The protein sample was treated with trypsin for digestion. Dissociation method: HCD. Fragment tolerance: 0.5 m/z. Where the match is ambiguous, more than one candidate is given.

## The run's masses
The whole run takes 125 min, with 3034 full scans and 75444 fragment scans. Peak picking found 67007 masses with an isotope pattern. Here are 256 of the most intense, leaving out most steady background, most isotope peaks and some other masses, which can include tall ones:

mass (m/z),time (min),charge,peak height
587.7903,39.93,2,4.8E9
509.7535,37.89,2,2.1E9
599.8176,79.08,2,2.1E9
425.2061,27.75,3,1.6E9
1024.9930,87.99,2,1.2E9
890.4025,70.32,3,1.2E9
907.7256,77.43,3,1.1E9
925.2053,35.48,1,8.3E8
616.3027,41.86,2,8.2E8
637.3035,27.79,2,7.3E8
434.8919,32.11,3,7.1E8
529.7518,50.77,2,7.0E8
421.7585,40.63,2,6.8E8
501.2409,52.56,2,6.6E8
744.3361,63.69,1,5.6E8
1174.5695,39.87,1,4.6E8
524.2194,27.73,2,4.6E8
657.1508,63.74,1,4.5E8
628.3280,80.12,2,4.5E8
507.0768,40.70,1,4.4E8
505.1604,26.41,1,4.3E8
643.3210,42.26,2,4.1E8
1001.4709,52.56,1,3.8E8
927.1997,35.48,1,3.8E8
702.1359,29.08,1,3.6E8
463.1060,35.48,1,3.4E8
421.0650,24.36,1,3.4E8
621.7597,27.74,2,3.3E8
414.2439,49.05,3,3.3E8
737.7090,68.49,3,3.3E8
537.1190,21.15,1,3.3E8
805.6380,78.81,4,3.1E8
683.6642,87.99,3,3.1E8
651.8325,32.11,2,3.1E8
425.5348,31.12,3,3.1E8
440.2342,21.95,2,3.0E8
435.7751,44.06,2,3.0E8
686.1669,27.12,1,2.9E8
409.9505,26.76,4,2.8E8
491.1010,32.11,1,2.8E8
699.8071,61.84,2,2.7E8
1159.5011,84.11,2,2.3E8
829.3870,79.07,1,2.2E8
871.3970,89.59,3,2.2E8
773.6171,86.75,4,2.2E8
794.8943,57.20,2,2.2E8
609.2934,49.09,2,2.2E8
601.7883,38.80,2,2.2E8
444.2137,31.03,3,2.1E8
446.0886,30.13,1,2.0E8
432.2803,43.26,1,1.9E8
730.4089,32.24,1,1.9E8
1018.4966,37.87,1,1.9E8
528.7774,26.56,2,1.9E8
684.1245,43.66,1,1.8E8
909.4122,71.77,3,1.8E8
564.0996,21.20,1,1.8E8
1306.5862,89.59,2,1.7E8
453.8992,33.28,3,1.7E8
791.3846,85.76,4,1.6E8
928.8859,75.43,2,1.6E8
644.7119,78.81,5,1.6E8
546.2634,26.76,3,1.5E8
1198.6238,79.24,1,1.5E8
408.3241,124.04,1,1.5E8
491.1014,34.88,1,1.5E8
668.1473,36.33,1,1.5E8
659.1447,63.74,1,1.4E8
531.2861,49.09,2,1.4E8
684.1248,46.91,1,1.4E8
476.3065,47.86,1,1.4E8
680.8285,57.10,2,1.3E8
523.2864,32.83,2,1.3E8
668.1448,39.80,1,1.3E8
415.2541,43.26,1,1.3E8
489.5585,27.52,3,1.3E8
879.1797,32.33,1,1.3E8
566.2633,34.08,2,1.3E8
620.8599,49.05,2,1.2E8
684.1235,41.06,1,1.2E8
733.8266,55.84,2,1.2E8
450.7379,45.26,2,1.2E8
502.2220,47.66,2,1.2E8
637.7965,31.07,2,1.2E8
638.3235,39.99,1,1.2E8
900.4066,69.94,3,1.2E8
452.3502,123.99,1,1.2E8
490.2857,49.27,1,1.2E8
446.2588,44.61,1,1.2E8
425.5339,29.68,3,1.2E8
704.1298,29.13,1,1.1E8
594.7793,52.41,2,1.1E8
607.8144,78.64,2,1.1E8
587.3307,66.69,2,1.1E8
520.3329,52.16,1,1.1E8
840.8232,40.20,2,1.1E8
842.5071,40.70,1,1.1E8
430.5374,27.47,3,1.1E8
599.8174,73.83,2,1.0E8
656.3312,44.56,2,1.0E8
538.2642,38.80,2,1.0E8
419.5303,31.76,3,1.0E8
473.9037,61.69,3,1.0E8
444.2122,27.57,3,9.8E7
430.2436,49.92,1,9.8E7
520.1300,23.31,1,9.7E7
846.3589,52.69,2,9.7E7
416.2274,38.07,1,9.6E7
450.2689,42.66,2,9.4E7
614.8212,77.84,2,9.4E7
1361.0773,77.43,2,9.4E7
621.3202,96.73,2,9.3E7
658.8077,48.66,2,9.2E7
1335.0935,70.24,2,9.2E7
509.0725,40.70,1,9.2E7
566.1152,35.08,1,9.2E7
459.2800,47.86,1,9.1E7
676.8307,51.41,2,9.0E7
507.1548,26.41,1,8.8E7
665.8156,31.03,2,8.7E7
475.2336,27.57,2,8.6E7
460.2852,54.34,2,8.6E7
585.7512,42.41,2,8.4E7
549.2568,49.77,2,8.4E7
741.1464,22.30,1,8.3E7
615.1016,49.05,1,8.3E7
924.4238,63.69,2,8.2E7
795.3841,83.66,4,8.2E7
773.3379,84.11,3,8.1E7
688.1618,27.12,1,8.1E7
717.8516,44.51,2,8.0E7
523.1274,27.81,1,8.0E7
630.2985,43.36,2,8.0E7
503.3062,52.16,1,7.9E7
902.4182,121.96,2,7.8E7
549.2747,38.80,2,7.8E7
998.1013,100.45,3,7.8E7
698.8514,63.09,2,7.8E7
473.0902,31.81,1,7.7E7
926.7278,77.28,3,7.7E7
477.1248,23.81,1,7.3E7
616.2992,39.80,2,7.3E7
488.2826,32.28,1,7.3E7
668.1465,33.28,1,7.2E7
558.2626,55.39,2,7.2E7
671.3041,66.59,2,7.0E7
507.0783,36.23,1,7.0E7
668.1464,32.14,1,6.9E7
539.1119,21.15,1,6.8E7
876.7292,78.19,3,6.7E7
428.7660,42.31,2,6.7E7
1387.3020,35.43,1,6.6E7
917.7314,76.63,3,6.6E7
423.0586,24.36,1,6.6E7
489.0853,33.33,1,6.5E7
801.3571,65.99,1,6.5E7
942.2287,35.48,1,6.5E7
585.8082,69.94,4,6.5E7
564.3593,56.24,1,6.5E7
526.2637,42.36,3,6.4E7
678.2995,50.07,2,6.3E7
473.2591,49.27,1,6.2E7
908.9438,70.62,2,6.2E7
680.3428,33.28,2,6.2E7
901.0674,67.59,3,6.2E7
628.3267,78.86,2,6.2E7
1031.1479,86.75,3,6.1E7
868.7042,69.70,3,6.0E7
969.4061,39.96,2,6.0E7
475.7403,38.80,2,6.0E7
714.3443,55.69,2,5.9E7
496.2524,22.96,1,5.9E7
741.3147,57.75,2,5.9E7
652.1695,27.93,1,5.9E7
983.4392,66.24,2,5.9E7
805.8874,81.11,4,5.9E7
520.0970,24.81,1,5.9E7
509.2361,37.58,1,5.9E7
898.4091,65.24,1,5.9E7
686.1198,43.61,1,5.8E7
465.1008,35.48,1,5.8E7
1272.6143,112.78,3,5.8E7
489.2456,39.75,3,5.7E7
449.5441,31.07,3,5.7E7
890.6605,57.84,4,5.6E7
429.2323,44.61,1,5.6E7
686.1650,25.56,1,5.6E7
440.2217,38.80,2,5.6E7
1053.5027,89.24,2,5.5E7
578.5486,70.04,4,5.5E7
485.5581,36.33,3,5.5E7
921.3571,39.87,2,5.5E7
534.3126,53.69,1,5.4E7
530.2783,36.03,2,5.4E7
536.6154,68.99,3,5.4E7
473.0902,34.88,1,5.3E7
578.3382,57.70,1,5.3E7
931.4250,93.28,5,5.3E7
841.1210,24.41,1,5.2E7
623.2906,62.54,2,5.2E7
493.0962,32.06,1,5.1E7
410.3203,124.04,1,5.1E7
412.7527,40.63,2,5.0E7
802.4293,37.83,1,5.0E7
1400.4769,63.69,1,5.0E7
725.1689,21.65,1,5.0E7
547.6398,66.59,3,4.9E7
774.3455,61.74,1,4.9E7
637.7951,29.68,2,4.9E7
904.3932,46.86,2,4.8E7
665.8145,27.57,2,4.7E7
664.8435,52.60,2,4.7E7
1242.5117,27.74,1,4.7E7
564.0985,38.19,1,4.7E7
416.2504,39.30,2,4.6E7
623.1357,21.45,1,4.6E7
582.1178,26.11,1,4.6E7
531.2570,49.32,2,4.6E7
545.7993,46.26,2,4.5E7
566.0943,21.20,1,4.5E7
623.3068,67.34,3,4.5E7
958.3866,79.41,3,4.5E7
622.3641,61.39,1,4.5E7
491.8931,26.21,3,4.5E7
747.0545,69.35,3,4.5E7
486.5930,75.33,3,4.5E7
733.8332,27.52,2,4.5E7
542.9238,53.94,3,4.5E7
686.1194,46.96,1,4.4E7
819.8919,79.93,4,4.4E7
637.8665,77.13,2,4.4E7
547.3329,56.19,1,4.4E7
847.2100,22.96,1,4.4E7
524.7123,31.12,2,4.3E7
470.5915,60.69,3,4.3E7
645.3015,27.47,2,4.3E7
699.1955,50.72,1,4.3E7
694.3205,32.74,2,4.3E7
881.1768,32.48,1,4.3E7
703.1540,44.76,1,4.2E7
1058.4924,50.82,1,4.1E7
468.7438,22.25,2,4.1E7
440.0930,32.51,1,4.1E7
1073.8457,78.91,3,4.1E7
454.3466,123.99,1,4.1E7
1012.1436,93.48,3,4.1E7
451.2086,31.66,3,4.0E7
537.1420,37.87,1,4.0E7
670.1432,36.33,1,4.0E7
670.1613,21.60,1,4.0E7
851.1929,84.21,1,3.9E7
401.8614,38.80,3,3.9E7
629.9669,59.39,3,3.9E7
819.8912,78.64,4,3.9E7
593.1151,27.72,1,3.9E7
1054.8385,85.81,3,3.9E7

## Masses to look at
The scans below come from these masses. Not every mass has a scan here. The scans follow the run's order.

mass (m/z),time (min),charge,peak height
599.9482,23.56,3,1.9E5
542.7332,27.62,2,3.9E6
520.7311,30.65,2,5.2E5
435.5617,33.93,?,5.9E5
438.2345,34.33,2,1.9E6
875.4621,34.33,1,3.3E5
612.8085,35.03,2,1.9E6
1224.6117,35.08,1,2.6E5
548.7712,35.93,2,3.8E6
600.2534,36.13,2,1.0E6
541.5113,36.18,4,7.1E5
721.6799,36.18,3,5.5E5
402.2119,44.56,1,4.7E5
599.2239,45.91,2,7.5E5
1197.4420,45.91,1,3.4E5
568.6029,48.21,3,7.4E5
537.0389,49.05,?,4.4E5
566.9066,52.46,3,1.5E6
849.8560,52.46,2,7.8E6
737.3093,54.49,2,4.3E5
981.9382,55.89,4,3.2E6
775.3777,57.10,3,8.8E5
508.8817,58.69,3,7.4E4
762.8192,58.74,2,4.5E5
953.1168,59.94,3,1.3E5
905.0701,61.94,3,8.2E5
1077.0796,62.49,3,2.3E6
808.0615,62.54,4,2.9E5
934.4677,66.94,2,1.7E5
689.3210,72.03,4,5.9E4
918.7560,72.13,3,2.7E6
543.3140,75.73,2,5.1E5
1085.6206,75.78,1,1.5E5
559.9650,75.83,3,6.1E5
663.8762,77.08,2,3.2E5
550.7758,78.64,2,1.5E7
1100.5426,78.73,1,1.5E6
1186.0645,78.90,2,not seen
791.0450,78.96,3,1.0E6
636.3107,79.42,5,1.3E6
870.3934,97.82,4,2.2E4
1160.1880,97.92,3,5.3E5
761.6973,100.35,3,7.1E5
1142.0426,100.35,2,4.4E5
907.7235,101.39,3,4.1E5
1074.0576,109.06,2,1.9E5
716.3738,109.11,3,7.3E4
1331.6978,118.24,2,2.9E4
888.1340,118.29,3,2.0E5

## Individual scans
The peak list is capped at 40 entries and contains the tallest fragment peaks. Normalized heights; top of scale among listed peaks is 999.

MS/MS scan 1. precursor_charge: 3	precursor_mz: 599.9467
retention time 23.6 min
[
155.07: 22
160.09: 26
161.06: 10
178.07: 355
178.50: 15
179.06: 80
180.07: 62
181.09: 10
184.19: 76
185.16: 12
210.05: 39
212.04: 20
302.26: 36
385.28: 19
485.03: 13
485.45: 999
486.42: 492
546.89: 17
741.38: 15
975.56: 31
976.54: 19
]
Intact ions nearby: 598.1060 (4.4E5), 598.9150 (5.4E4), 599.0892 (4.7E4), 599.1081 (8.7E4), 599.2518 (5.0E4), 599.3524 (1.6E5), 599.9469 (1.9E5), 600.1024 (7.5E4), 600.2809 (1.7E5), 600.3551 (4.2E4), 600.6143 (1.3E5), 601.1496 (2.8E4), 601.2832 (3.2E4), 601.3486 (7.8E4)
Interpretation: PGFAPSHEPHHC(+57.02)TPAR, probability 0.35; DVPGDRTSIDLTHEEN, probability 0.10
The fragments do not clearly separate these candidates.
Fragment assignments, assuming the first: 155.07 [b2]; 302.26 [b3]; 741.38 [y6]; 975.56 [y8]; 976.54 [y8 isotope]

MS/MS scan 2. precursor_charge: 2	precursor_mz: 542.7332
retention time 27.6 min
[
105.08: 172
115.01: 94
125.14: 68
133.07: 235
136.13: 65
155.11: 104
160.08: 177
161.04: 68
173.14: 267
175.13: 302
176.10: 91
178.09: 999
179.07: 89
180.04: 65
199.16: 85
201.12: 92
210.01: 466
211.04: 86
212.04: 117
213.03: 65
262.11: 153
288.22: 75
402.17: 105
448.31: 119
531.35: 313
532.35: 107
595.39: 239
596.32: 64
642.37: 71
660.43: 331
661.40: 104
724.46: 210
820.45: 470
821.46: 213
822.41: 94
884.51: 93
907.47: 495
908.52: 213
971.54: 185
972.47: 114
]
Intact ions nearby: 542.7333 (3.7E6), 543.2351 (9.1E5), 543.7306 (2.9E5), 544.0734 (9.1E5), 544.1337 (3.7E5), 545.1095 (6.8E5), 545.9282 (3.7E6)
Interpretation: LSC(+57.02)EM(+15.99)C(+57.02)IR, probability 0.99
Fragment assignments: 173.14 [a2]; 175.13 [y1]; 201.12 [b2]; 288.22 [y2]; 448.31 [y3]; 595.39 [y4]; 596.32 [y4 isotope]; 724.46 [y5]; 884.51 [y6]; 971.54 [y7]; 972.47 [y7 isotope]

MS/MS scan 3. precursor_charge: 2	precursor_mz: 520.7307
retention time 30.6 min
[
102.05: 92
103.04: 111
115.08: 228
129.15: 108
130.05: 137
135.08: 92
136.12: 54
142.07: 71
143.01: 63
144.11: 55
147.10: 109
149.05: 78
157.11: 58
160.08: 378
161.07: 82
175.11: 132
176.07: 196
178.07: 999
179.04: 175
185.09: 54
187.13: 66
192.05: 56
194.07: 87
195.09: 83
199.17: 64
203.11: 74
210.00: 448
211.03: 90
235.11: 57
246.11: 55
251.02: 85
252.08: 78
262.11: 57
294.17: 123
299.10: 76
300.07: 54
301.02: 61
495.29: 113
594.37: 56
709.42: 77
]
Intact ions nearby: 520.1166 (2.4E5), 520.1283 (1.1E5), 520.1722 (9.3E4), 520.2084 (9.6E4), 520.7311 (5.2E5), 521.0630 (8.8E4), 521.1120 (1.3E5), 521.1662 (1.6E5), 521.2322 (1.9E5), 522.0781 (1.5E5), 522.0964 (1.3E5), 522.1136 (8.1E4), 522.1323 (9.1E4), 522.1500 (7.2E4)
Interpretation: DSEDVSNFK, probability 0.90
Fragment assignments: 129.15 [y1-H2O]; 130.05 [y1-NH3]; 147.10 [y1]; 175.11 [a2]; 185.09 [b2-H2O]; 203.11 [b2]; 294.17 [y2]; 495.29 [y4]; 594.37 [y5]; 709.42 [y6]

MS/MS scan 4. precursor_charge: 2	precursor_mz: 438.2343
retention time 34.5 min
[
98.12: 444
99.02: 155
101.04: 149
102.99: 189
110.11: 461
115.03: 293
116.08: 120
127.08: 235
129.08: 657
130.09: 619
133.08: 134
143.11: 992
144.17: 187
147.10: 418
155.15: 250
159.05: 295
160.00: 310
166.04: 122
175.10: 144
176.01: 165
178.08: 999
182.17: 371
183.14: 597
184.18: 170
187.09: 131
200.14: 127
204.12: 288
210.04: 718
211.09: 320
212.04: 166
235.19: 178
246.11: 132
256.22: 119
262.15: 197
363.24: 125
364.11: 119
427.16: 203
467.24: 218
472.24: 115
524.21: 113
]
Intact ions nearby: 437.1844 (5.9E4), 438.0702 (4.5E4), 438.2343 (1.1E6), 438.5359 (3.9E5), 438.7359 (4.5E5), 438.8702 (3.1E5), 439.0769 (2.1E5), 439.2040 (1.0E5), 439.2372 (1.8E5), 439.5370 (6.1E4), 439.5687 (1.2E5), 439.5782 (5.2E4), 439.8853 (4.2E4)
Interpretation: QVVWTDK, probability 0.90
Fragment assignments: 101.04 [a1]; 129.08 [y1-H2O]; 147.10 [y1]; 159.05 [imm. W]; 200.14 [a2]; 210.04 [b2-H2O]; 262.15 [y2]; 363.24 [y3]

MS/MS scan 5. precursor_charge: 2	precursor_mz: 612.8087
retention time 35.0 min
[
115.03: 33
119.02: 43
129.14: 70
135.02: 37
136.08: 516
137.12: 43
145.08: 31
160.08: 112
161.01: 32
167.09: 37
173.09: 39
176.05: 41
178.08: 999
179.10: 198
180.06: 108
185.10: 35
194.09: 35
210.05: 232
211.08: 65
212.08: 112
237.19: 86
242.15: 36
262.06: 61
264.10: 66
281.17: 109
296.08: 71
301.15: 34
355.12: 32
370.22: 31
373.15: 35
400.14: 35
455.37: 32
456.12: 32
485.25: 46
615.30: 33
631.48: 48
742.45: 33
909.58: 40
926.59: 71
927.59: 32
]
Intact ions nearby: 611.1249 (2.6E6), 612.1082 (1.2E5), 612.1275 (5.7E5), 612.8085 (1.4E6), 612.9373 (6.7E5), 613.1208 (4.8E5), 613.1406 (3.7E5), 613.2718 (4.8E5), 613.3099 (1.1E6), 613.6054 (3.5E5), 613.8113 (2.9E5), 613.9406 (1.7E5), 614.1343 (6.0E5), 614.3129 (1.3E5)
Interpretation: KIQDEQTTYV, probability 0.90
Fragment assignments: 136.08 [imm. Y]; 242.15 [b2]; 281.17 [y2]; 370.22 [b3]; 485.25 [b4]; 742.45 [b6]; 926.59 [b8-H2O]; 927.59 [b8-H2O isotope]

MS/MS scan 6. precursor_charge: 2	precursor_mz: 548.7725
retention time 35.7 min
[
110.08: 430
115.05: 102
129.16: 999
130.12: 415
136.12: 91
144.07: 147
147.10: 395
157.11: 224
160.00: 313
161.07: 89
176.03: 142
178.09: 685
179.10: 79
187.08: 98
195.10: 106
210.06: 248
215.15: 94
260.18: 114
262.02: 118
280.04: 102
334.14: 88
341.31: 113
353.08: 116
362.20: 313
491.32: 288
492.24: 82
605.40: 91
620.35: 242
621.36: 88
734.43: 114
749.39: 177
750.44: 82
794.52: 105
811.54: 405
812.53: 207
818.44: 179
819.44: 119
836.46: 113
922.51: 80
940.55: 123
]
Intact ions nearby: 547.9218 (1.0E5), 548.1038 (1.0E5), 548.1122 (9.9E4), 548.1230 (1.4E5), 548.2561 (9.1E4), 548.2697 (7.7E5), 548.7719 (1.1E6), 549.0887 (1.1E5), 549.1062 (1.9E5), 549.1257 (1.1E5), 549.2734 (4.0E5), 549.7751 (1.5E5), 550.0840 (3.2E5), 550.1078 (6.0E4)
Interpretation: RFSTENTNK, probability 0.99
Fragment assignments: 129.16 [a1]; 147.10 [y1]; 362.20 [y3]; 605.40 [y5]; 818.44 [b7-H2O]; 836.46 [b7]; 922.51 [y8-H2O or a8]; 940.55 [y8]

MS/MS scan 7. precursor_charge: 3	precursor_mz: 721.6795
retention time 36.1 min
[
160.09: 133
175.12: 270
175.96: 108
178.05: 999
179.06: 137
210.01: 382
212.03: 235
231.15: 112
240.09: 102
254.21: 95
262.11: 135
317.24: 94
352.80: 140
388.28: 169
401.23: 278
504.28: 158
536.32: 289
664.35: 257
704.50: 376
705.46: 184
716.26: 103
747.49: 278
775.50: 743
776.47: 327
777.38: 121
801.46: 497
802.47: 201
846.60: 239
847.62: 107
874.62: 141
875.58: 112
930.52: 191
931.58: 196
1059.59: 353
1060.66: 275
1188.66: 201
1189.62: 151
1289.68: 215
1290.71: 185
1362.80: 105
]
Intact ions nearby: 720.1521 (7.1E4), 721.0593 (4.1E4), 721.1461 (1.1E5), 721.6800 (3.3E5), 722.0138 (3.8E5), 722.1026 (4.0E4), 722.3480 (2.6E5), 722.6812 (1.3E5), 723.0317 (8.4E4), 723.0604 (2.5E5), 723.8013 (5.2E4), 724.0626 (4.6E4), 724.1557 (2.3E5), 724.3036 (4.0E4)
Interpretation: RPGPGAPAAVTEEEHC(+57.02)TVER, probability 0.99
Fragment assignments: 175.12 [y1]; 254.21 [b2]; 317.24 [b7++]; 352.80 [b8++]; 388.28 [b9++]; 401.23 [y6++]; 504.28 [y4]; 536.32 [b6]; 664.35 [y5]; 704.50 [b8]; 705.46 [b8 isotope]; 747.49 [a9]; 775.50 [b9]; 776.47 [b9 isotope]; 801.46 [y6]; 802.47 [y6 isotope]; 874.62 [b10]; 930.52 [y7]; 1059.59 [y8]; 1060.66 [y8 isotope]; 1188.66 [y9]; 1189.62 [y9 isotope]; 1289.68 [y10]; 1290.71 [y10 isotope]; 1362.80 [b14]

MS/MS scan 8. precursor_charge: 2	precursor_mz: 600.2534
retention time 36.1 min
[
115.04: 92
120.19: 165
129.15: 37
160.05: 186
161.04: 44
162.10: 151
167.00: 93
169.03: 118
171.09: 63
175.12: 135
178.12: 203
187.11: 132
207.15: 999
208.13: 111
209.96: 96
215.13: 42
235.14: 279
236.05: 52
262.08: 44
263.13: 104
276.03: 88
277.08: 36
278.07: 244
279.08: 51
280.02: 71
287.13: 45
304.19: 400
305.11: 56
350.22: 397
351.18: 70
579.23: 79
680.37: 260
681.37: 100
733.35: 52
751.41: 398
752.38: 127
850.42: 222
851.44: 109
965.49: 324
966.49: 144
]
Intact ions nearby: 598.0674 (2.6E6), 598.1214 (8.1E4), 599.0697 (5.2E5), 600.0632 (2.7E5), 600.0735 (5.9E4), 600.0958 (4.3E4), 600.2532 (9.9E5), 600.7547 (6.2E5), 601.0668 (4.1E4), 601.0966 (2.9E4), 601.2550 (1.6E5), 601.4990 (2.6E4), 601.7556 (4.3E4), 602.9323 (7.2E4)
Interpretation: SFDVATC(+57.02)DER, probability 0.99
Fragment assignments: 120.19 [imm. F]; 175.12 [y1]; 207.15 [a2]; 235.14 [b2]; 287.13 [y2-NH3]; 304.19 [y2]; 350.22 [b3]; 351.18 [b3 isotope]; 579.23 [y4]; 680.37 [y5]; 681.37 [y5 isotope]; 733.35 [y6-H2O]; 751.41 [y6]; 752.38 [y6 isotope]; 850.42 [y7]; 851.44 [y7 isotope]; 965.49 [y8]; 966.49 [y8 isotope]

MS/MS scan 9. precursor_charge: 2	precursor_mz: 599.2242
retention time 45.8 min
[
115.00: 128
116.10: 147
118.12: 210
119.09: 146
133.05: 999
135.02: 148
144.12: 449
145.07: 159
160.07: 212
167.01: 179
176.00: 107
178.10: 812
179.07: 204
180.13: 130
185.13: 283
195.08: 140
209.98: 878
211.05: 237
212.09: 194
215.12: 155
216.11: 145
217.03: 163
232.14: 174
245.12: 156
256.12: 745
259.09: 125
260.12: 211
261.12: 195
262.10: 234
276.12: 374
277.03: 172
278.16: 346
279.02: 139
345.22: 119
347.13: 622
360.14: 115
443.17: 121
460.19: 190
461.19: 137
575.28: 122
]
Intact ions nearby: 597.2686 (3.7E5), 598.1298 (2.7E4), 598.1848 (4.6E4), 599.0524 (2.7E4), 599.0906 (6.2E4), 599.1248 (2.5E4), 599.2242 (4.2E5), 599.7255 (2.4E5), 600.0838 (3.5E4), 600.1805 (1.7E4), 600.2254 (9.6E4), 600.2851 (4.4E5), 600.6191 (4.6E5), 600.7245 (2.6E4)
Interpretation: DC(+57.02)ALDEDTC(+57.02)V, probability 0.90
Fragment assignments: 118.12 [y1]; 260.12 [y2-H2O]; 276.12 [b2]; 278.16 [y2]; 347.13 [b3]; 460.19 [b4]; 575.28 [b5]

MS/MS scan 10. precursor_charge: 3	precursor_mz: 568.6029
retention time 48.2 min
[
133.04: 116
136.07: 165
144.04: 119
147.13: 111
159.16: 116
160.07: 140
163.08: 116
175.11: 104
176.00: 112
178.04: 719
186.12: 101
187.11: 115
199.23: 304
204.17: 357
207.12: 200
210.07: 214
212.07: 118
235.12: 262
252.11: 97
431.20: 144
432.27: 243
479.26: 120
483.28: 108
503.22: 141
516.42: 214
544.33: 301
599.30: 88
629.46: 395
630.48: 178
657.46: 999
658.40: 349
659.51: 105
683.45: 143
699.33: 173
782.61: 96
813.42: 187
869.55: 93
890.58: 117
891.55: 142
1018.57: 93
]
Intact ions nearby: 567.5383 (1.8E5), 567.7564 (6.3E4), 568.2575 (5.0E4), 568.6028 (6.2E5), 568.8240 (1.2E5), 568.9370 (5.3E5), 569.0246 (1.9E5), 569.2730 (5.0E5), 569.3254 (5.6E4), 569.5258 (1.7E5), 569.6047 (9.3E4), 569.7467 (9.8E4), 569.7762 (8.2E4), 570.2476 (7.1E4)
Interpretation: (-17.03)-QYRLIPHNGYC(+57.02)DGK, probability 0.99
Fragment assignments: 136.07 [imm. Y]; 147.13 [y1]; 186.12 [y2-H2O]; 187.11 [y2-NH3]; 204.17 [y2]; 431.20 [b3]; 479.26 [y4]; 503.22 [b8++]; 544.33 [b4]; 629.46 [a5]; 657.46 [b5]; 658.40 [b5 isotope]; 699.33 [y6]; 813.42 [y7]; 891.55 [b7]

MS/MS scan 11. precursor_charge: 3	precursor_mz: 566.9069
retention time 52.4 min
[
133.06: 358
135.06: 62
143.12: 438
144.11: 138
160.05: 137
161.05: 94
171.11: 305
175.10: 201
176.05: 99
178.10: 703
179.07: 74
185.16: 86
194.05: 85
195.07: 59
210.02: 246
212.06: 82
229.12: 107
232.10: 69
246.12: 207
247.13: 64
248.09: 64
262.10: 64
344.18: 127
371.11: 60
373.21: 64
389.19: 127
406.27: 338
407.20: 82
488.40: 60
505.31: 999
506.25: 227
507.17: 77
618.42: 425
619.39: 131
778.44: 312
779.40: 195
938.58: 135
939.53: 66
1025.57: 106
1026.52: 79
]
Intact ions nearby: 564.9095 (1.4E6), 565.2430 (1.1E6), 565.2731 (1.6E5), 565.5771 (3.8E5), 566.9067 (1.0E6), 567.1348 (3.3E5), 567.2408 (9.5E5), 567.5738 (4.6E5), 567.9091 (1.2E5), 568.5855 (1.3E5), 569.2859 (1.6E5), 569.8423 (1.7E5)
Interpretation: AVLDDC(+57.02)SC(+57.02)C(+57.02)LVC(+57.02)AR, probability 0.99
Fragment assignments: 143.12 [a2]; 171.11 [b2]; 175.10 [y1]; 229.12 [y2-NH3]; 246.12 [y2]; 389.19 [y3-NH3]; 406.27 [y3]; 407.20 [y3 isotope]; 488.40 [y4-NH3]; 505.31 [y4]; 506.25 [y4 isotope]; 618.42 [y5]; 619.39 [y5 isotope]; 778.44 [y6]; 779.40 [y6 isotope]; 938.58 [y7]; 939.53 [y7 isotope]; 1025.57 [y8]; 1026.52 [y8 isotope]

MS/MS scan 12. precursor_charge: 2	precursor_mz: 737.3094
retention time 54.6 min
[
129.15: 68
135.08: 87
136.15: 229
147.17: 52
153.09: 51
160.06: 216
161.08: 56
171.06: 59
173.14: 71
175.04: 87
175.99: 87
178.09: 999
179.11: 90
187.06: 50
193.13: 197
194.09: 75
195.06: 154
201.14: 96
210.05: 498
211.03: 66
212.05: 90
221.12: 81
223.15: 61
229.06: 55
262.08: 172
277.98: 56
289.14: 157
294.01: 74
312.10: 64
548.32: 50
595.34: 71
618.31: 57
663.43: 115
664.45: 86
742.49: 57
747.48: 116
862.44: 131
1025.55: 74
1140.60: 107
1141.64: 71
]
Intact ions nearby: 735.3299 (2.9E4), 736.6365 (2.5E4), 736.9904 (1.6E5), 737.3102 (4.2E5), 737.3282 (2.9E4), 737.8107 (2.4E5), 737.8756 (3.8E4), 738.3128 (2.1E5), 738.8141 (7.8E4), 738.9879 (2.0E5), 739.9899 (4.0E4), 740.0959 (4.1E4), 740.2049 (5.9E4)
Interpretation: GYLDYDEVDDNR, probability 0.99
Fragment assignments: 136.15 [imm. Y]; 175.04 [y1]; 193.13 [a2]; 221.12 [b2]; 289.14 [y2]; 595.34 [b5-NH3]; 618.31 [y5]; 747.48 [y6]; 862.44 [y7]; 1025.55 [y8]; 1140.60 [y9]; 1141.64 [y9 isotope]

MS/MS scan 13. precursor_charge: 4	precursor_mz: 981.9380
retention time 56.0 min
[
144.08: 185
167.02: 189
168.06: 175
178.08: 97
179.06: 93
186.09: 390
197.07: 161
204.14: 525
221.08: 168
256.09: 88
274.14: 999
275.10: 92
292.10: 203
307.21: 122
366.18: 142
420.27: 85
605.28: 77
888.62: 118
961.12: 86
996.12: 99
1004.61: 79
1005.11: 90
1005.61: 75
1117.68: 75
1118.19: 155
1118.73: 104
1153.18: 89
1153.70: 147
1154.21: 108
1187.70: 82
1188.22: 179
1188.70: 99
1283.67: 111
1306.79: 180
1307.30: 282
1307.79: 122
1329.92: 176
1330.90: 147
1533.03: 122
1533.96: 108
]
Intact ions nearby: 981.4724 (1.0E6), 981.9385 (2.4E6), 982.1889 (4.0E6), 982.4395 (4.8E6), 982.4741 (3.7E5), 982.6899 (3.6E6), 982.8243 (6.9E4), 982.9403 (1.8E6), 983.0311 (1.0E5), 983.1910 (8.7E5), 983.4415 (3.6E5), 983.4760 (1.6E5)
Interpretation: no peptide assigned

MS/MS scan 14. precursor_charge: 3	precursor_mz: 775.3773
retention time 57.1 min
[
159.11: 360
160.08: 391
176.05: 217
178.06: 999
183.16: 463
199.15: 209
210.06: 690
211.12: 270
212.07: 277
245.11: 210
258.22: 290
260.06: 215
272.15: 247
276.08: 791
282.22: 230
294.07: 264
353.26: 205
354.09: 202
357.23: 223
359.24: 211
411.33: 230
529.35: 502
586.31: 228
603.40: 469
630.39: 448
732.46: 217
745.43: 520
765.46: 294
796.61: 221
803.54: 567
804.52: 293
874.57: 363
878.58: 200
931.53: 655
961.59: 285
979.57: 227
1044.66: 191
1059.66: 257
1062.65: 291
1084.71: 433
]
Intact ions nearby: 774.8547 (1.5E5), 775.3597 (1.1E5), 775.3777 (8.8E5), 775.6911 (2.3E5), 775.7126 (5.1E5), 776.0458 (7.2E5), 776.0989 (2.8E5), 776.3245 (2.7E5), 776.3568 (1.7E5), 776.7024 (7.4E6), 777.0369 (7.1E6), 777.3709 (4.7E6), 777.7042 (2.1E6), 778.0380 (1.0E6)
Interpretation: AVAGDHVDLTTC(+57.02)PLAAEAQQEK, probability 0.90
Fragment assignments: 258.22 [y2-H2O]; 276.08 [y2 or b6++]; 586.31 [y5-NH3]; 603.40 [y5]; 732.46 [y6]; 765.46 [b8]; 803.54 [y7]; 804.52 [y7 isotope]; 874.57 [y8]; 878.58 [b9]; 979.57 [b10]; 1062.65 [b11-H2O]; 1084.71 [y10]

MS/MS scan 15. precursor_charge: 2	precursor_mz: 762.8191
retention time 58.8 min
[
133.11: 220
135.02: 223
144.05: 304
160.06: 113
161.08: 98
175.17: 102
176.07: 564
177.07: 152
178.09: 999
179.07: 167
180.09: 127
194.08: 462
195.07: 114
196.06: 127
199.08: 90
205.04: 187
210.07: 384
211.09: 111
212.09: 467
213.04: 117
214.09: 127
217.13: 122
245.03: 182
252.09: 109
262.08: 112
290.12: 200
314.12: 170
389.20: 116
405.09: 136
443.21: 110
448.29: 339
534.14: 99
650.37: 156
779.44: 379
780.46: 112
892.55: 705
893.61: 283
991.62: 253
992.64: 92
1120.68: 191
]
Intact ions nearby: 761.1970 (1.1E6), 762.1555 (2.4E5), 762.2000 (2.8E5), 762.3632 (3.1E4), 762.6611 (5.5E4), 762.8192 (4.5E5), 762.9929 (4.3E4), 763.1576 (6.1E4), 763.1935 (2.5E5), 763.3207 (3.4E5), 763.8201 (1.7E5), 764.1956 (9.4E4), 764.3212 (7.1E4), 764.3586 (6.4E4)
Interpretation: DEC(+57.02)EVLESDLC(+57.02)R, probability 0.99
Fragment assignments: 175.17 [y1]; 217.13 [a2]; 245.03 [b2]; 405.09 [b3]; 448.29 [y3]; 534.14 [b4]; 650.37 [y5]; 779.44 [y6]; 780.46 [y6 isotope]; 892.55 [y7]; 893.61 [y7 isotope]; 991.62 [y8]; 992.64 [y8 isotope]; 1120.68 [y9]

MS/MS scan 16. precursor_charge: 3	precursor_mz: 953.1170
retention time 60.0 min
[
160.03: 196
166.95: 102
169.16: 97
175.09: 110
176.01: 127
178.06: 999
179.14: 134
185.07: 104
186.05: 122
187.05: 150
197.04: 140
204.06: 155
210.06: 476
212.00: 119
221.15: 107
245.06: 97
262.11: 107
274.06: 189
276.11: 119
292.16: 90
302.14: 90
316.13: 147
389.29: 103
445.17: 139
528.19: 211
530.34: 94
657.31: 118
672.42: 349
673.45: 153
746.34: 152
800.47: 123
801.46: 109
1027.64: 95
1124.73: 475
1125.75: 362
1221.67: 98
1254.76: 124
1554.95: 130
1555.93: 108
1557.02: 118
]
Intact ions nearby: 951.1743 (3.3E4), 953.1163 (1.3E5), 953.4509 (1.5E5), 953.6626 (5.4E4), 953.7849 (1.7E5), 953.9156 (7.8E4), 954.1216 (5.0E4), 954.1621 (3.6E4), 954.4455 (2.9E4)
Interpretation: (+42.01)-SADETEAAASTQVTAEEPVQQPSVVDR, probability 0.90
Fragment assignments: 175.09 [y1]; 316.13 [b3]; 389.29 [y3]; 445.17 [b4]; 528.19 [b5-H2O]; 657.31 [b6-H2O]; 672.42 [y6]; 673.45 [y6 isotope]; 746.34 [b7]; 800.47 [y7]; 1027.64 [y9]; 1124.73 [y10]; 1125.75 [y10 isotope]; 1554.95 [y14]; 1555.93 [y14 isotope]

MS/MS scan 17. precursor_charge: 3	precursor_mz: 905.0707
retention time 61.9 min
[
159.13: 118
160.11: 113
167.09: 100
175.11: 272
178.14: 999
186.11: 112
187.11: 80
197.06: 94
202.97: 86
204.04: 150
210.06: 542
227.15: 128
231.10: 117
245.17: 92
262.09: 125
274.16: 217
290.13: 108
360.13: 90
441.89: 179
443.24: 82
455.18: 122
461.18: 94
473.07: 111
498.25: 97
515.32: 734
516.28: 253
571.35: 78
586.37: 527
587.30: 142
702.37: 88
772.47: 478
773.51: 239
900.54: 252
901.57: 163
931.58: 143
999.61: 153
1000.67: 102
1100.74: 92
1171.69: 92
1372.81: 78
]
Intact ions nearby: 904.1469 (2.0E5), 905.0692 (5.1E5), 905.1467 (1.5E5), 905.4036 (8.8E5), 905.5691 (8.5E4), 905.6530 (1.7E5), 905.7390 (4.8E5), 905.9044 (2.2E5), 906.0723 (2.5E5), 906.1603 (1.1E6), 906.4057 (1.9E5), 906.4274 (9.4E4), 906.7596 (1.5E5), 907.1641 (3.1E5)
Interpretation: DDETQLAGGAGPEGEDATVQWAPQDR, probability 0.99
Fragment assignments: 159.13 [imm. W]; 175.11 [y1]; 210.06 [y3++]; 231.10 [b2]; 290.13 [y2]; 360.13 [b3]; 443.24 [b4-H2O]; 461.18 [b4]; 498.25 [y4-NH3]; 515.32 [y4]; 516.28 [y4 isotope]; 571.35 [b5-H2O]; 586.37 [y5]; 587.30 [y5 isotope]; 702.37 [b6]; 772.47 [y6]; 773.51 [y6 isotope]; 900.54 [y7]; 901.57 [y7 isotope]; 999.61 [y8]; 1000.67 [y8 isotope]; 1100.74 [y9]; 1171.69 [y10]

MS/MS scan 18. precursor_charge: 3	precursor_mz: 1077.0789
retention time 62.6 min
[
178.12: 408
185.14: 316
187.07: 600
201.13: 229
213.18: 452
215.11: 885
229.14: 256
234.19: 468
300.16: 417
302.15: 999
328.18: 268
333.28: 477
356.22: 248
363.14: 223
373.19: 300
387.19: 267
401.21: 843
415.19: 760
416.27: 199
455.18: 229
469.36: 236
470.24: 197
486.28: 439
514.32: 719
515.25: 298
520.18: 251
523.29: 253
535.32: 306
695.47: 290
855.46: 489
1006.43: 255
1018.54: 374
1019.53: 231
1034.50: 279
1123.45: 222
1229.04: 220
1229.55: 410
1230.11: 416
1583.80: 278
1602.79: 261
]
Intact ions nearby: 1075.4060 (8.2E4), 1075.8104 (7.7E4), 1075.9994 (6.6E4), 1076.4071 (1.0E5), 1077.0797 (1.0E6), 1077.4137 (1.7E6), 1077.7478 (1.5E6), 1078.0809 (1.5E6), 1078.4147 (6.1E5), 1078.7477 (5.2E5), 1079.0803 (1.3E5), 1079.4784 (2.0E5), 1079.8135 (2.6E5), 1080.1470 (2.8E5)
Interpretation: VDADLVC(+57.02)PDFC(+57.02)C(+57.02)GHC(+57.02)YNQYC(+57.02)C(+57.02)SDVSK, probability 0.90
Fragment assignments: 187.07 [a2]; 201.13 [b4++]; 215.11 [b2]; 234.19 [y2]; 333.28 [y3]; 373.19 [a4]; 387.19 [b7++]; 401.21 [b4]; 486.28 [a5]; 514.32 [b5]; 515.25 [b5 isotope]; 535.32 [y5]; 695.47 [y6]; 855.46 [y7]; 1018.54 [y8]; 1019.53 [y8 isotope]; 1229.04 [y19++]; 1583.80 [y12]

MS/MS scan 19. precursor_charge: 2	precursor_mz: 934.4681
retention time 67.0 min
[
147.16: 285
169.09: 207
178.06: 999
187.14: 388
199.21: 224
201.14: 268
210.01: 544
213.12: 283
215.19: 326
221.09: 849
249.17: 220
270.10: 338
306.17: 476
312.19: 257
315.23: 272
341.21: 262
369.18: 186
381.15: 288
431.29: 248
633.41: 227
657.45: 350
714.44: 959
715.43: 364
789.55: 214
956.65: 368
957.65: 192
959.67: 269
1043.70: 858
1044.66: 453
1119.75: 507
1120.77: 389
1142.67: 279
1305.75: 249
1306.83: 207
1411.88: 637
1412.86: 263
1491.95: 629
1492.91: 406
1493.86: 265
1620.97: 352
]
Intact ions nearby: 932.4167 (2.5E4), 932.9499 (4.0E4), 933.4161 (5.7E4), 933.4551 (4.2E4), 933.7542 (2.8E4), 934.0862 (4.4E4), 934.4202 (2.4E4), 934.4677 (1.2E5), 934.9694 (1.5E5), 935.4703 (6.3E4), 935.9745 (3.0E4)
Interpretation: VDIEGPDVSLEGPEGNLK, probability 0.99
Fragment assignments: 147.16 [y1]; 187.14 [a2]; 215.19 [b2]; 431.29 [y4]; 657.45 [y6]; 714.44 [y7]; 715.43 [y7 isotope]; 956.65 [y9]; 957.65 [y9 isotope]; 1043.70 [y10]; 1044.66 [y10 isotope]; 1142.67 [y11]; 1411.88 [y14]; 1412.86 [y14 isotope]

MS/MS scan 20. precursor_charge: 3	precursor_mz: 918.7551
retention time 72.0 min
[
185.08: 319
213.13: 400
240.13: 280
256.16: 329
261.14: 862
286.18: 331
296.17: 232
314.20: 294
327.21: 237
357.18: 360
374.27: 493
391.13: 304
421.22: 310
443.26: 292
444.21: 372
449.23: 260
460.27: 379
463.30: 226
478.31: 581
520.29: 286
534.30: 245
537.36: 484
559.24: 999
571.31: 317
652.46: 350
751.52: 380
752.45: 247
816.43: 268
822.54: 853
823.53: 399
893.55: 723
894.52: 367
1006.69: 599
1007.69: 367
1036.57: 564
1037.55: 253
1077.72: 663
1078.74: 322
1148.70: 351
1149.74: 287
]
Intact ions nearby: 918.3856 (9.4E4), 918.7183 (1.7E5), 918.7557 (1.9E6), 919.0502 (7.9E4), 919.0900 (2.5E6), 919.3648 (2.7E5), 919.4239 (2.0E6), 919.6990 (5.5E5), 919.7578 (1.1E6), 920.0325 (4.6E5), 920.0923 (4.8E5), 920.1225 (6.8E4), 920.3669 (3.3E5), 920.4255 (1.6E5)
Interpretation: GYKEPAC(+57.02)DDPDTEQAALAAVDYINK, probability 0.99
Fragment assignments: 261.14 [y2]; 374.27 [y3]; 460.27 [b4-H2O]; 478.31 [b4]; 520.29 [y4-NH3]; 537.36 [y4]; 652.46 [y5]; 751.52 [y6]; 822.54 [y7]; 823.53 [y7 isotope]; 893.55 [y8]; 894.52 [y8 isotope]; 1006.69 [y9]; 1007.69 [y9 isotope]; 1036.57 [b9]; 1037.55 [b9 isotope]; 1077.72 [y10]; 1078.74 [y10 isotope]; 1148.70 [y11]; 1149.74 [y11 isotope]

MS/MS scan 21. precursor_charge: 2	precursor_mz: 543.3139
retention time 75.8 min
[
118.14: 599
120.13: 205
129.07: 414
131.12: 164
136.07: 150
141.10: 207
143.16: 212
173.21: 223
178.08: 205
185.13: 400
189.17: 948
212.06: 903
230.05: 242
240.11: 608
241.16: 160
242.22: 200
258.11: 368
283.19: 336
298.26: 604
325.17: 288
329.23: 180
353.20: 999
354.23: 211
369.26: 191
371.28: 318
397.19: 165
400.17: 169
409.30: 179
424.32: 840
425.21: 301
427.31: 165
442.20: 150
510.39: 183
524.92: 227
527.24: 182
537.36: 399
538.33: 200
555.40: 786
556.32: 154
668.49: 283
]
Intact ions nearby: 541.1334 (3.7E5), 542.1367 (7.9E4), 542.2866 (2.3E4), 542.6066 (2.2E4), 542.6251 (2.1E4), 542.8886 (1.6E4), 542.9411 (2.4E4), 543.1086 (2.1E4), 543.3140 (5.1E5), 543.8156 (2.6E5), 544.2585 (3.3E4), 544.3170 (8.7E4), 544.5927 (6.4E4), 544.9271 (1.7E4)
Interpretation: EQLALIAGTAV, probability 0.99
Fragment assignments: 118.14 [y1]; 189.17 [y2]; 240.11 [b2-H2O]; 258.11 [b2]; 329.23 [y4-H2O]; 353.20 [b3-H2O]; 371.28 [b3]; 424.32 [b4-H2O]; 425.21 [b4-H2O isotope]; 442.20 [b4]; 537.36 [b5-H2O]; 555.40 [b5]; 556.32 [b5 isotope]; 668.49 [b6]

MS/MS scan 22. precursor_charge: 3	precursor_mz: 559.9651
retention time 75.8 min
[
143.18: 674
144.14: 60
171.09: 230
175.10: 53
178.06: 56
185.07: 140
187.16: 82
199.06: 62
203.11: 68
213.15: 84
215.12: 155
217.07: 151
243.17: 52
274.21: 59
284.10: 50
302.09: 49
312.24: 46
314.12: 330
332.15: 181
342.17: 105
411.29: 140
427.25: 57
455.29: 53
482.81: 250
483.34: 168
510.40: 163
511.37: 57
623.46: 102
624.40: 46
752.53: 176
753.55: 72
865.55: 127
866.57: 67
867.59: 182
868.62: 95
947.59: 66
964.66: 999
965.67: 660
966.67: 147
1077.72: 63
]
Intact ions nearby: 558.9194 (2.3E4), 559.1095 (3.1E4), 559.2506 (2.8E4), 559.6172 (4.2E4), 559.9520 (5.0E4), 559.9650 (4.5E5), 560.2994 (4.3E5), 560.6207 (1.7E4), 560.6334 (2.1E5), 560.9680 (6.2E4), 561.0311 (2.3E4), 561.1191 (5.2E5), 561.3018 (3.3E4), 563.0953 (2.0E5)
Interpretation: GLVDSELPDELVHRV, probability 0.99
Fragment assignments: 143.18 [a2]; 171.09 [b2]; 274.21 [y2]; 312.24 [y5++]; 411.29 [y3]; 482.81 [y8++]; 510.40 [y4]; 511.37 [y4 isotope]; 623.46 [y5]; 624.40 [y5 isotope]; 752.53 [y6]; 753.55 [y6 isotope]; 867.59 [y7]; 868.62 [y7 isotope]; 947.59 [y8-NH3]; 964.66 [y8]; 965.67 [y8 isotope]; 1077.72 [y9]

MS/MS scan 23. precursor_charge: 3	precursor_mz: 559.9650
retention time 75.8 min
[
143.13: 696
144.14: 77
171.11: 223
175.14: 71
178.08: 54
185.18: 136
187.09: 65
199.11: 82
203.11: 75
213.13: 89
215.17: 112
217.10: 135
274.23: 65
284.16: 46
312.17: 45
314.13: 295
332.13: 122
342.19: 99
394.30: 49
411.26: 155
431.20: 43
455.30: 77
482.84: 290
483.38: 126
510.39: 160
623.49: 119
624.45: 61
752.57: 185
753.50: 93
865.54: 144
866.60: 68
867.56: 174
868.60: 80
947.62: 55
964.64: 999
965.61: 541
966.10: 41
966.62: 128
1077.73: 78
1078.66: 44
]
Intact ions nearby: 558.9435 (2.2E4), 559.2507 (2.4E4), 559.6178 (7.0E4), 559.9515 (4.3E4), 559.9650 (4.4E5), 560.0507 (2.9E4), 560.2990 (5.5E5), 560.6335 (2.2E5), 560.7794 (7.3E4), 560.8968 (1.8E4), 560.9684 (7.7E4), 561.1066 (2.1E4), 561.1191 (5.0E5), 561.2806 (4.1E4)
Same precursor as scan 22 and at about the same time. Shared peaks include that scan's y3, y4, y5, y6, y7, y8, y8++ and y9.
Interpretation: GLVDSELPDELVHRV, probability 0.99
Fragment assignments: 143.13 [a2]; 171.11 [b2]; 274.23 [y2]; 394.30 [y3-NH3]; 411.26 [y3]; 482.84 [y8++]; 510.39 [y4]; 623.49 [y5]; 624.45 [y5 isotope]; 752.57 [y6]; 753.50 [y6 isotope]; 867.56 [y7]; 868.60 [y7 isotope]; 947.62 [y8-NH3]; 964.64 [y8]; 965.61 [y8 isotope]; 1077.73 [y9]; 1078.66 [y9 isotope]

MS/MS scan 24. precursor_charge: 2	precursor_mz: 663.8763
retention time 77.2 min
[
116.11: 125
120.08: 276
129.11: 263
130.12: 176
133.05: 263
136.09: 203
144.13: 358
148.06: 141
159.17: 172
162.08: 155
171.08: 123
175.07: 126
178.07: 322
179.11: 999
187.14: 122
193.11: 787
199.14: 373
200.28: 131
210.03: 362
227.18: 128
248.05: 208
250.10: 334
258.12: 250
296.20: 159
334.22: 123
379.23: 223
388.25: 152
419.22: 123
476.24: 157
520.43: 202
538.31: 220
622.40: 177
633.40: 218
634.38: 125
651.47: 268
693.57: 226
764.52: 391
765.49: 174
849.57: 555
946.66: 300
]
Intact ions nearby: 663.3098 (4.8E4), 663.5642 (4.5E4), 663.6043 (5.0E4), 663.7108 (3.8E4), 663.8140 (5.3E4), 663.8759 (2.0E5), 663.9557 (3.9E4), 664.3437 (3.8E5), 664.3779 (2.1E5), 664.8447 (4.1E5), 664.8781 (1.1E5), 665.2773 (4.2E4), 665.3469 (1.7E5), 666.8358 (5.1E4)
Interpretation: LLSHSLLVTLAC(+57.02), probability 0.99
Fragment assignments: 162.08 [y1-NH3]; 179.11 [y1]; 199.14 [a2]; 227.18 [b2]; 250.10 [y2]; 296.20 [b3-H2O]; 520.43 [b5-H2O]; 538.31 [b5]; 633.40 [b6-H2O]; 651.47 [b6]; 764.52 [b7]; 765.49 [b7 isotope]; 946.66 [b9-H2O]

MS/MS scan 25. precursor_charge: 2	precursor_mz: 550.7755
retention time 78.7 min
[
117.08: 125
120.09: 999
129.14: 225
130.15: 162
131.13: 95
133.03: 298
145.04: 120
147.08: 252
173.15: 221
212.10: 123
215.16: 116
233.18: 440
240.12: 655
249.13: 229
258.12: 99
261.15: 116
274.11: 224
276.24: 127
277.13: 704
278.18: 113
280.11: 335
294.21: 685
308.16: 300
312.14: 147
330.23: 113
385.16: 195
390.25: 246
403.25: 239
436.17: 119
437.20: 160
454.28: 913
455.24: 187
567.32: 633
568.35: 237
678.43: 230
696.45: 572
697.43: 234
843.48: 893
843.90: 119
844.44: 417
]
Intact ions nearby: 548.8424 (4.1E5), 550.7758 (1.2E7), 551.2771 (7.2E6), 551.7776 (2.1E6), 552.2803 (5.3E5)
Interpretation: GSLFEIC(+57.02)FK, probability 0.99
Fragment assignments: 117.08 [a2]; 120.09 [imm. F]; 129.14 [y1-H2O]; 145.04 [b2]; 147.08 [y1]; 240.12 [b3-H2O]; 258.12 [b3]; 276.24 [y2-H2O]; 294.21 [y2]; 436.17 [y3-H2O]; 437.20 [y3-NH3]; 454.28 [y3]; 455.24 [y3 isotope]; 567.32 [y4]; 568.35 [y4 isotope]; 696.45 [y5]; 697.43 [y5 isotope]; 843.48 [y6]

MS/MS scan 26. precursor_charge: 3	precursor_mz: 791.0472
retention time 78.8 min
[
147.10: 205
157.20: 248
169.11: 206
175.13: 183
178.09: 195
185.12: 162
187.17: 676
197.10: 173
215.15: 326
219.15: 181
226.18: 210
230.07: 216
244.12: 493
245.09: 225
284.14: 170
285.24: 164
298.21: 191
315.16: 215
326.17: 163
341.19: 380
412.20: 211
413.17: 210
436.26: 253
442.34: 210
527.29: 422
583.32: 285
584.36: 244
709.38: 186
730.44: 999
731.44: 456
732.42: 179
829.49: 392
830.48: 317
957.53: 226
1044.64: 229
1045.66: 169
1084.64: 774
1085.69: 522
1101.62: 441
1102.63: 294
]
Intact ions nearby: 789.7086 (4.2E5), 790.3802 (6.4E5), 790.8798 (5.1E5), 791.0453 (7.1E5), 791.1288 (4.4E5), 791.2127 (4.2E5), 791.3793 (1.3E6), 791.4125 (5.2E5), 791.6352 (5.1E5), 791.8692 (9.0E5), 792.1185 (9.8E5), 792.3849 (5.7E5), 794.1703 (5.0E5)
Interpretation: ITSEPQDADVTLGNTVFFTC(+57.02)R, probability 0.90
Fragment assignments: 157.20 [y1-H2O]; 175.13 [y1]; 187.17 [a2]; 215.15 [b2]; 436.26 [y3]; 583.32 [y4]; 730.44 [y5]; 731.44 [y5 isotope]; 829.49 [y6]; 957.53 [b9]; 1044.64 [y8]; 1045.66 [y8 isotope]; 1101.62 [y9]; 1102.63 [y9 isotope]

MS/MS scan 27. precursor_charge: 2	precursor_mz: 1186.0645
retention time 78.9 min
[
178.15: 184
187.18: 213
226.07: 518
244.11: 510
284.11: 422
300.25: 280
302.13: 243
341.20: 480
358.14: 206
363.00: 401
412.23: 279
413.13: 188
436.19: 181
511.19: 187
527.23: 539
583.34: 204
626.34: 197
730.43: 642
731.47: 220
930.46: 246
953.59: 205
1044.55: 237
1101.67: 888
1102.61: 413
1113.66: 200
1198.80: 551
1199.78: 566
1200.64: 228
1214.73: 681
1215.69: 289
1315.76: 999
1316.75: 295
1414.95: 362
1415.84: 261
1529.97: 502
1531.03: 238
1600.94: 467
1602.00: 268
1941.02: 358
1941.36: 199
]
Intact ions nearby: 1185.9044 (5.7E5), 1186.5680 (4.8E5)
The same neutral mass as scan 26, in a different charge state and at about the same time. The peaks in common include that scan's y3, y4, y5, y8 and y9.
Interpretation: ITSEPQDADVTLGNTVFFTC(+57.02)R, probability 0.99
Fragment assignments: 187.18 [a2]; 284.11 [b3-H2O]; 302.13 [b3]; 436.19 [y3]; 583.34 [y4]; 730.43 [y5]; 731.47 [y5 isotope]; 930.46 [y7]; 1044.55 [y8]; 1101.67 [y9]; 1102.61 [y9 isotope]; 1214.73 [y10]; 1215.69 [y10 isotope]; 1315.76 [y11]; 1316.75 [y11 isotope]; 1414.95 [y12]; 1415.84 [y12 isotope]; 1529.97 [y13]; 1531.03 [y13 isotope]; 1600.94 [y14]; 1602.00 [y14 isotope]; 1941.02 [y17]

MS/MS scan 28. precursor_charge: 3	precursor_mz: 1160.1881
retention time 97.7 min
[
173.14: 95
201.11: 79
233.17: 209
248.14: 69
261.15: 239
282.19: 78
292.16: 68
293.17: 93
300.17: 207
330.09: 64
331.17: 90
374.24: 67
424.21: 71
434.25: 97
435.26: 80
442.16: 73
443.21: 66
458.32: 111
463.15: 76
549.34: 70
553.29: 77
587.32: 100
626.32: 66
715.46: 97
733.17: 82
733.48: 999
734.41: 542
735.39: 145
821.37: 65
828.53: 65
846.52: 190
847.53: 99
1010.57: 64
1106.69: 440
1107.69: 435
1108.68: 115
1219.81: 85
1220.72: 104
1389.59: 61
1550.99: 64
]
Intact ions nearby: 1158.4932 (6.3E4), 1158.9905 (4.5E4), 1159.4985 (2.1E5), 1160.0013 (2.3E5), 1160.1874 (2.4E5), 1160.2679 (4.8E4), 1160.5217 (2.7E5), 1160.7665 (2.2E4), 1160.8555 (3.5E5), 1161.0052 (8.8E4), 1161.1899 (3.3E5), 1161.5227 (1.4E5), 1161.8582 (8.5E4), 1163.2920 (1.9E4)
Interpretation: SDPYYENC(+57.02)C(+57.02)AGAVLSLESGADLPYLPSDWTK, probability 0.90
Fragment assignments: 248.14 [y2]; 282.19 [b3-H2O]; 300.17 [b3]; 434.25 [y3]; 463.15 [b4]; 549.34 [y4]; 626.32 [b5]; 715.46 [y6-H2O]; 733.48 [y6]; 734.41 [y6 isotope]; 828.53 [y7-H2O]; 846.52 [y7]; 847.53 [y7 isotope]; 1106.69 [y9]; 1219.81 [y10]

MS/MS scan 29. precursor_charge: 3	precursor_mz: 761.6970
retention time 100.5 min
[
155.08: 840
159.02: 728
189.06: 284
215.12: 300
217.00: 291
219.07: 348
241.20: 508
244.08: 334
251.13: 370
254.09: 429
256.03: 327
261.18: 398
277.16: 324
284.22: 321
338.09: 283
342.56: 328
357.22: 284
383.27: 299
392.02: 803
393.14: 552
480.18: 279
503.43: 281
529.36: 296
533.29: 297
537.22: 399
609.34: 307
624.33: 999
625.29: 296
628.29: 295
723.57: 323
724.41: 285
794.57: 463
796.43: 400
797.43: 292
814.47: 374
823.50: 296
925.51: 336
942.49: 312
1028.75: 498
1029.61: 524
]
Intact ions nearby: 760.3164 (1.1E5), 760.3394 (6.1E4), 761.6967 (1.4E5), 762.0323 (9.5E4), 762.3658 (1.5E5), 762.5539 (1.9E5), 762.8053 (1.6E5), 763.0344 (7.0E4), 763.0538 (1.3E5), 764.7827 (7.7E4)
Interpretation: ADVNEEGVQEALSFAVSEFNK, probability 0.90
Fragment assignments: 159.02 [a2]; 261.18 [y2]; 383.27 [b4-NH3]; 529.36 [b5]; 537.22 [y4]; 624.33 [y5]; 625.29 [y5 isotope]; 628.29 [b12++]; 723.57 [y6]; 794.57 [y7]; 796.43 [b8-H2O]; 814.47 [b8]; 942.49 [b9 or y17++]; 1028.75 [y9]

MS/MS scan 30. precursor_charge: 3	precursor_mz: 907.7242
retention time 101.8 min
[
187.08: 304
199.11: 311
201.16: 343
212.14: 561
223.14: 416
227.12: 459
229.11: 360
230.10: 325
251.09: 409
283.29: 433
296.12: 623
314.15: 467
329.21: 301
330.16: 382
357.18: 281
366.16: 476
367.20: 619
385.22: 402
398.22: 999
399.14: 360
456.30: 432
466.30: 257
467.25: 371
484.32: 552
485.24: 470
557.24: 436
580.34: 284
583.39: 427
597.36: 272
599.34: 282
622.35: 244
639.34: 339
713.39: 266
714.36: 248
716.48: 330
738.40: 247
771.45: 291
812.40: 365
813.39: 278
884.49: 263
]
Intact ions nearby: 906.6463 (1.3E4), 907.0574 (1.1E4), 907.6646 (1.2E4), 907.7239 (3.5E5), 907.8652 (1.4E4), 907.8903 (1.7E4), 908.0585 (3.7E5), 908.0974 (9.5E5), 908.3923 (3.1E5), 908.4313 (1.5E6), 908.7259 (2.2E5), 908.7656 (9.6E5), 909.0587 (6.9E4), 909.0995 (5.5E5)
Interpretation: AESGPDLRYEM(+15.99)TYSGGGGGGGGGGGGGTSR isolated at M+1, probability 0.30
Fragment assignments: 201.16 [b2]; 557.24 [b6]

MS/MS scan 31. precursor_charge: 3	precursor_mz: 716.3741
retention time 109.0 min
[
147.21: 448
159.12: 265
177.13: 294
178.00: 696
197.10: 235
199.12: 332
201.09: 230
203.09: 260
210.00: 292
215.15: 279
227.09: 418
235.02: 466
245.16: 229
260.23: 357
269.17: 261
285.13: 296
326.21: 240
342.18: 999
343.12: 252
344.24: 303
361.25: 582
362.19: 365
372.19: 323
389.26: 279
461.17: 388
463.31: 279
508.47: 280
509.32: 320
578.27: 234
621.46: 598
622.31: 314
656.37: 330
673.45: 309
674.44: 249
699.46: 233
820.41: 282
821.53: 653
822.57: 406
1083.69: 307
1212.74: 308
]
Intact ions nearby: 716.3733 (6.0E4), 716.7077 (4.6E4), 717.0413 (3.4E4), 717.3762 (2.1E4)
Interpretation: QLFSGGTFPEDFSILFTIK, probability 0.99
Fragment assignments: 147.21 [y1]; 260.23 [y2]; 344.24 [y3-NH3]; 361.25 [y3 or a3]; 389.26 [b3]; 508.47 [y4]; 621.46 [y5]; 622.31 [y5 isotope]; 820.41 [b8-H2O or b15++]; 821.53 [y7]; 822.57 [y7 isotope]; 1083.69 [y9]; 1212.74 [y10]

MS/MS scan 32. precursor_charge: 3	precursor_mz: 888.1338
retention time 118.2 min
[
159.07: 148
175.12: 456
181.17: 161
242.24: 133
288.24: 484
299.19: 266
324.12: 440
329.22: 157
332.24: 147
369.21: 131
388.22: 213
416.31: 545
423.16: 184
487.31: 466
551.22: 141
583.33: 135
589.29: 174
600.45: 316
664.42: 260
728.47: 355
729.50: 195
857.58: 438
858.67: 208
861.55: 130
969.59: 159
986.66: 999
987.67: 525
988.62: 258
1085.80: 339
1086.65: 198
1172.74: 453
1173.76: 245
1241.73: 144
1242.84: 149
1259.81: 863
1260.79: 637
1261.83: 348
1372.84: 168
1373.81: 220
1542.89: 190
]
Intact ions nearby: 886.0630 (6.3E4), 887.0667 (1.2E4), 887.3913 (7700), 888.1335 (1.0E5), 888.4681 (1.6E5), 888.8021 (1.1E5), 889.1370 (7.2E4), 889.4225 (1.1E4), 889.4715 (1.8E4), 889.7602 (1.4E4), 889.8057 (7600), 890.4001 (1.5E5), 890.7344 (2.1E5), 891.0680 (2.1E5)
Interpretation: YC(+57.02)VQLSQIQGLISSVEEQLAQLR, probability 0.99
Fragment assignments: 175.12 [y1]; 288.24 [y2]; 324.12 [b2]; 416.31 [y3]; 423.16 [b3]; 487.31 [y4]; 551.22 [b4]; 583.33 [y5-NH3]; 589.29 [b10++]; 600.45 [y5]; 664.42 [b5]; 728.47 [y6]; 729.50 [y6 isotope]; 857.58 [y7]; 858.67 [y7 isotope]; 969.59 [y8-NH3]; 986.66 [y8]; 987.67 [y8 isotope]; 1085.80 [y9]; 1086.65 [y9 isotope]; 1172.74 [y10]; 1173.76 [y10 isotope]; 1259.81 [y11]; 1260.79 [y11 isotope]; 1372.84 [y12]; 1542.89 [y14]

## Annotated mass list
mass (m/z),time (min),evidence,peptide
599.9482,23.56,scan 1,PGFAPSHEPHHC(+57.02)TPAR (only a guess)
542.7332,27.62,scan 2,LSC(+57.02)EM(+15.99)C(+57.02)IR
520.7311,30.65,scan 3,DSEDVSNFK
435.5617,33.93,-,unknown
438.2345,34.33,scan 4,QVVWTDK
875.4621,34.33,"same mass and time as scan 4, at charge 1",QVVWTDK
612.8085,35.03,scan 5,KIQDEQTTYV
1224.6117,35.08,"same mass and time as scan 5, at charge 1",KIQDEQTTYV
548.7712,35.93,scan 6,RFSTENTNK
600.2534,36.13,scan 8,SFDVATC(+57.02)DER
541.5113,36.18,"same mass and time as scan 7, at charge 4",RPGPGAPAAVTEEEHC(+57.02)TVER
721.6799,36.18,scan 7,RPGPGAPAAVTEEEHC(+57.02)TVER
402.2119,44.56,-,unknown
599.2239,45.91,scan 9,DC(+57.02)ALDEDTC(+57.02)V
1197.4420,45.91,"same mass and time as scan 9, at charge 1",DC(+57.02)ALDEDTC(+57.02)V
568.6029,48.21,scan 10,(-17.03)-QYRLIPHNGYC(+57.02)DGK
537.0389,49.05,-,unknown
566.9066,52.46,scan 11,AVLDDC(+57.02)SC(+57.02)C(+57.02)LVC(+57.02)AR
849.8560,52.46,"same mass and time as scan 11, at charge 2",AVLDDC(+57.02)SC(+57.02)C(+57.02)LVC(+57.02)AR
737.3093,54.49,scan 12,GYLDYDEVDDNR
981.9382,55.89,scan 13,unknown
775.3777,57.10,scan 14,AVAGDHVDLTTC(+57.02)PLAAEAQQEK
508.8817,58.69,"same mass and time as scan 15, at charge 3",DEC(+57.02)EVLESDLC(+57.02)R
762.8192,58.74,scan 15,DEC(+57.02)EVLESDLC(+57.02)R
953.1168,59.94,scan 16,(+42.01)-SADETEAAASTQVTAEEPVQQPSVVDR
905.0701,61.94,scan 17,DDETQLAGGAGPEGEDATVQWAPQDR
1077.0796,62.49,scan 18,VDADLVC(+57.02)PDFC(+57.02)C(+57.02)GHC(+57.02)YNQYC(+57.02)C(+57.02)SDVSK
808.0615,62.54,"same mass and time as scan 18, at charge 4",VDADLVC(+57.02)PDFC(+57.02)C(+57.02)GHC(+57.02)YNQYC(+57.02)C(+57.02)SDVSK
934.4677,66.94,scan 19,VDIEGPDVSLEGPEGNLK
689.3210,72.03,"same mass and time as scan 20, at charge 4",GYKEPAC(+57.02)DDPDTEQAALAAVDYINK
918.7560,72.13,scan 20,GYKEPAC(+57.02)DDPDTEQAALAAVDYINK
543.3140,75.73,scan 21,EQLALIAGTAV
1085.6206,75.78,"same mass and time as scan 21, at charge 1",EQLALIAGTAV
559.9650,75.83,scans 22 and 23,GLVDSELPDELVHRV
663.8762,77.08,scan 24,LLSHSLLVTLAC(+57.02)
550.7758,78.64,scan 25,GSLFEIC(+57.02)FK
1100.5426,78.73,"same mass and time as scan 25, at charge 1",GSLFEIC(+57.02)FK
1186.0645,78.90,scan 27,ITSEPQDADVTLGNTVFFTC(+57.02)R
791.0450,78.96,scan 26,ITSEPQDADVTLGNTVFFTC(+57.02)R
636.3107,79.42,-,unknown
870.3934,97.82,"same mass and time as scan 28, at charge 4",SDPYYENC(+57.02)C(+57.02)AGAVLSLESGADLPYLPSDWTK
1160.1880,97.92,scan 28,SDPYYENC(+57.02)C(+57.02)AGAVLSLESGADLPYLPSDWTK
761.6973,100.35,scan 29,ADVNEEGVQEALSFAVSEFNK
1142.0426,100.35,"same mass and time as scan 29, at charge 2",ADVNEEGVQEALSFAVSEFNK
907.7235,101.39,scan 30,AESGPDLRYEM(+15.99)TYSGGGGGGGGGGGGGTSR isolated at M+1 (only a guess)
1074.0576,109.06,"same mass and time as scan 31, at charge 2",QLFSGGTFPEDFSILFTIK
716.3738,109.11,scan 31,QLFSGGTFPEDFSILFTIK
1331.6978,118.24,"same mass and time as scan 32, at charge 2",YC(+57.02)VQLSQIQGLISSVEEQLAQLR
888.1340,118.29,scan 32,YC(+57.02)VQLSQIQGLISSVEEQLAQLR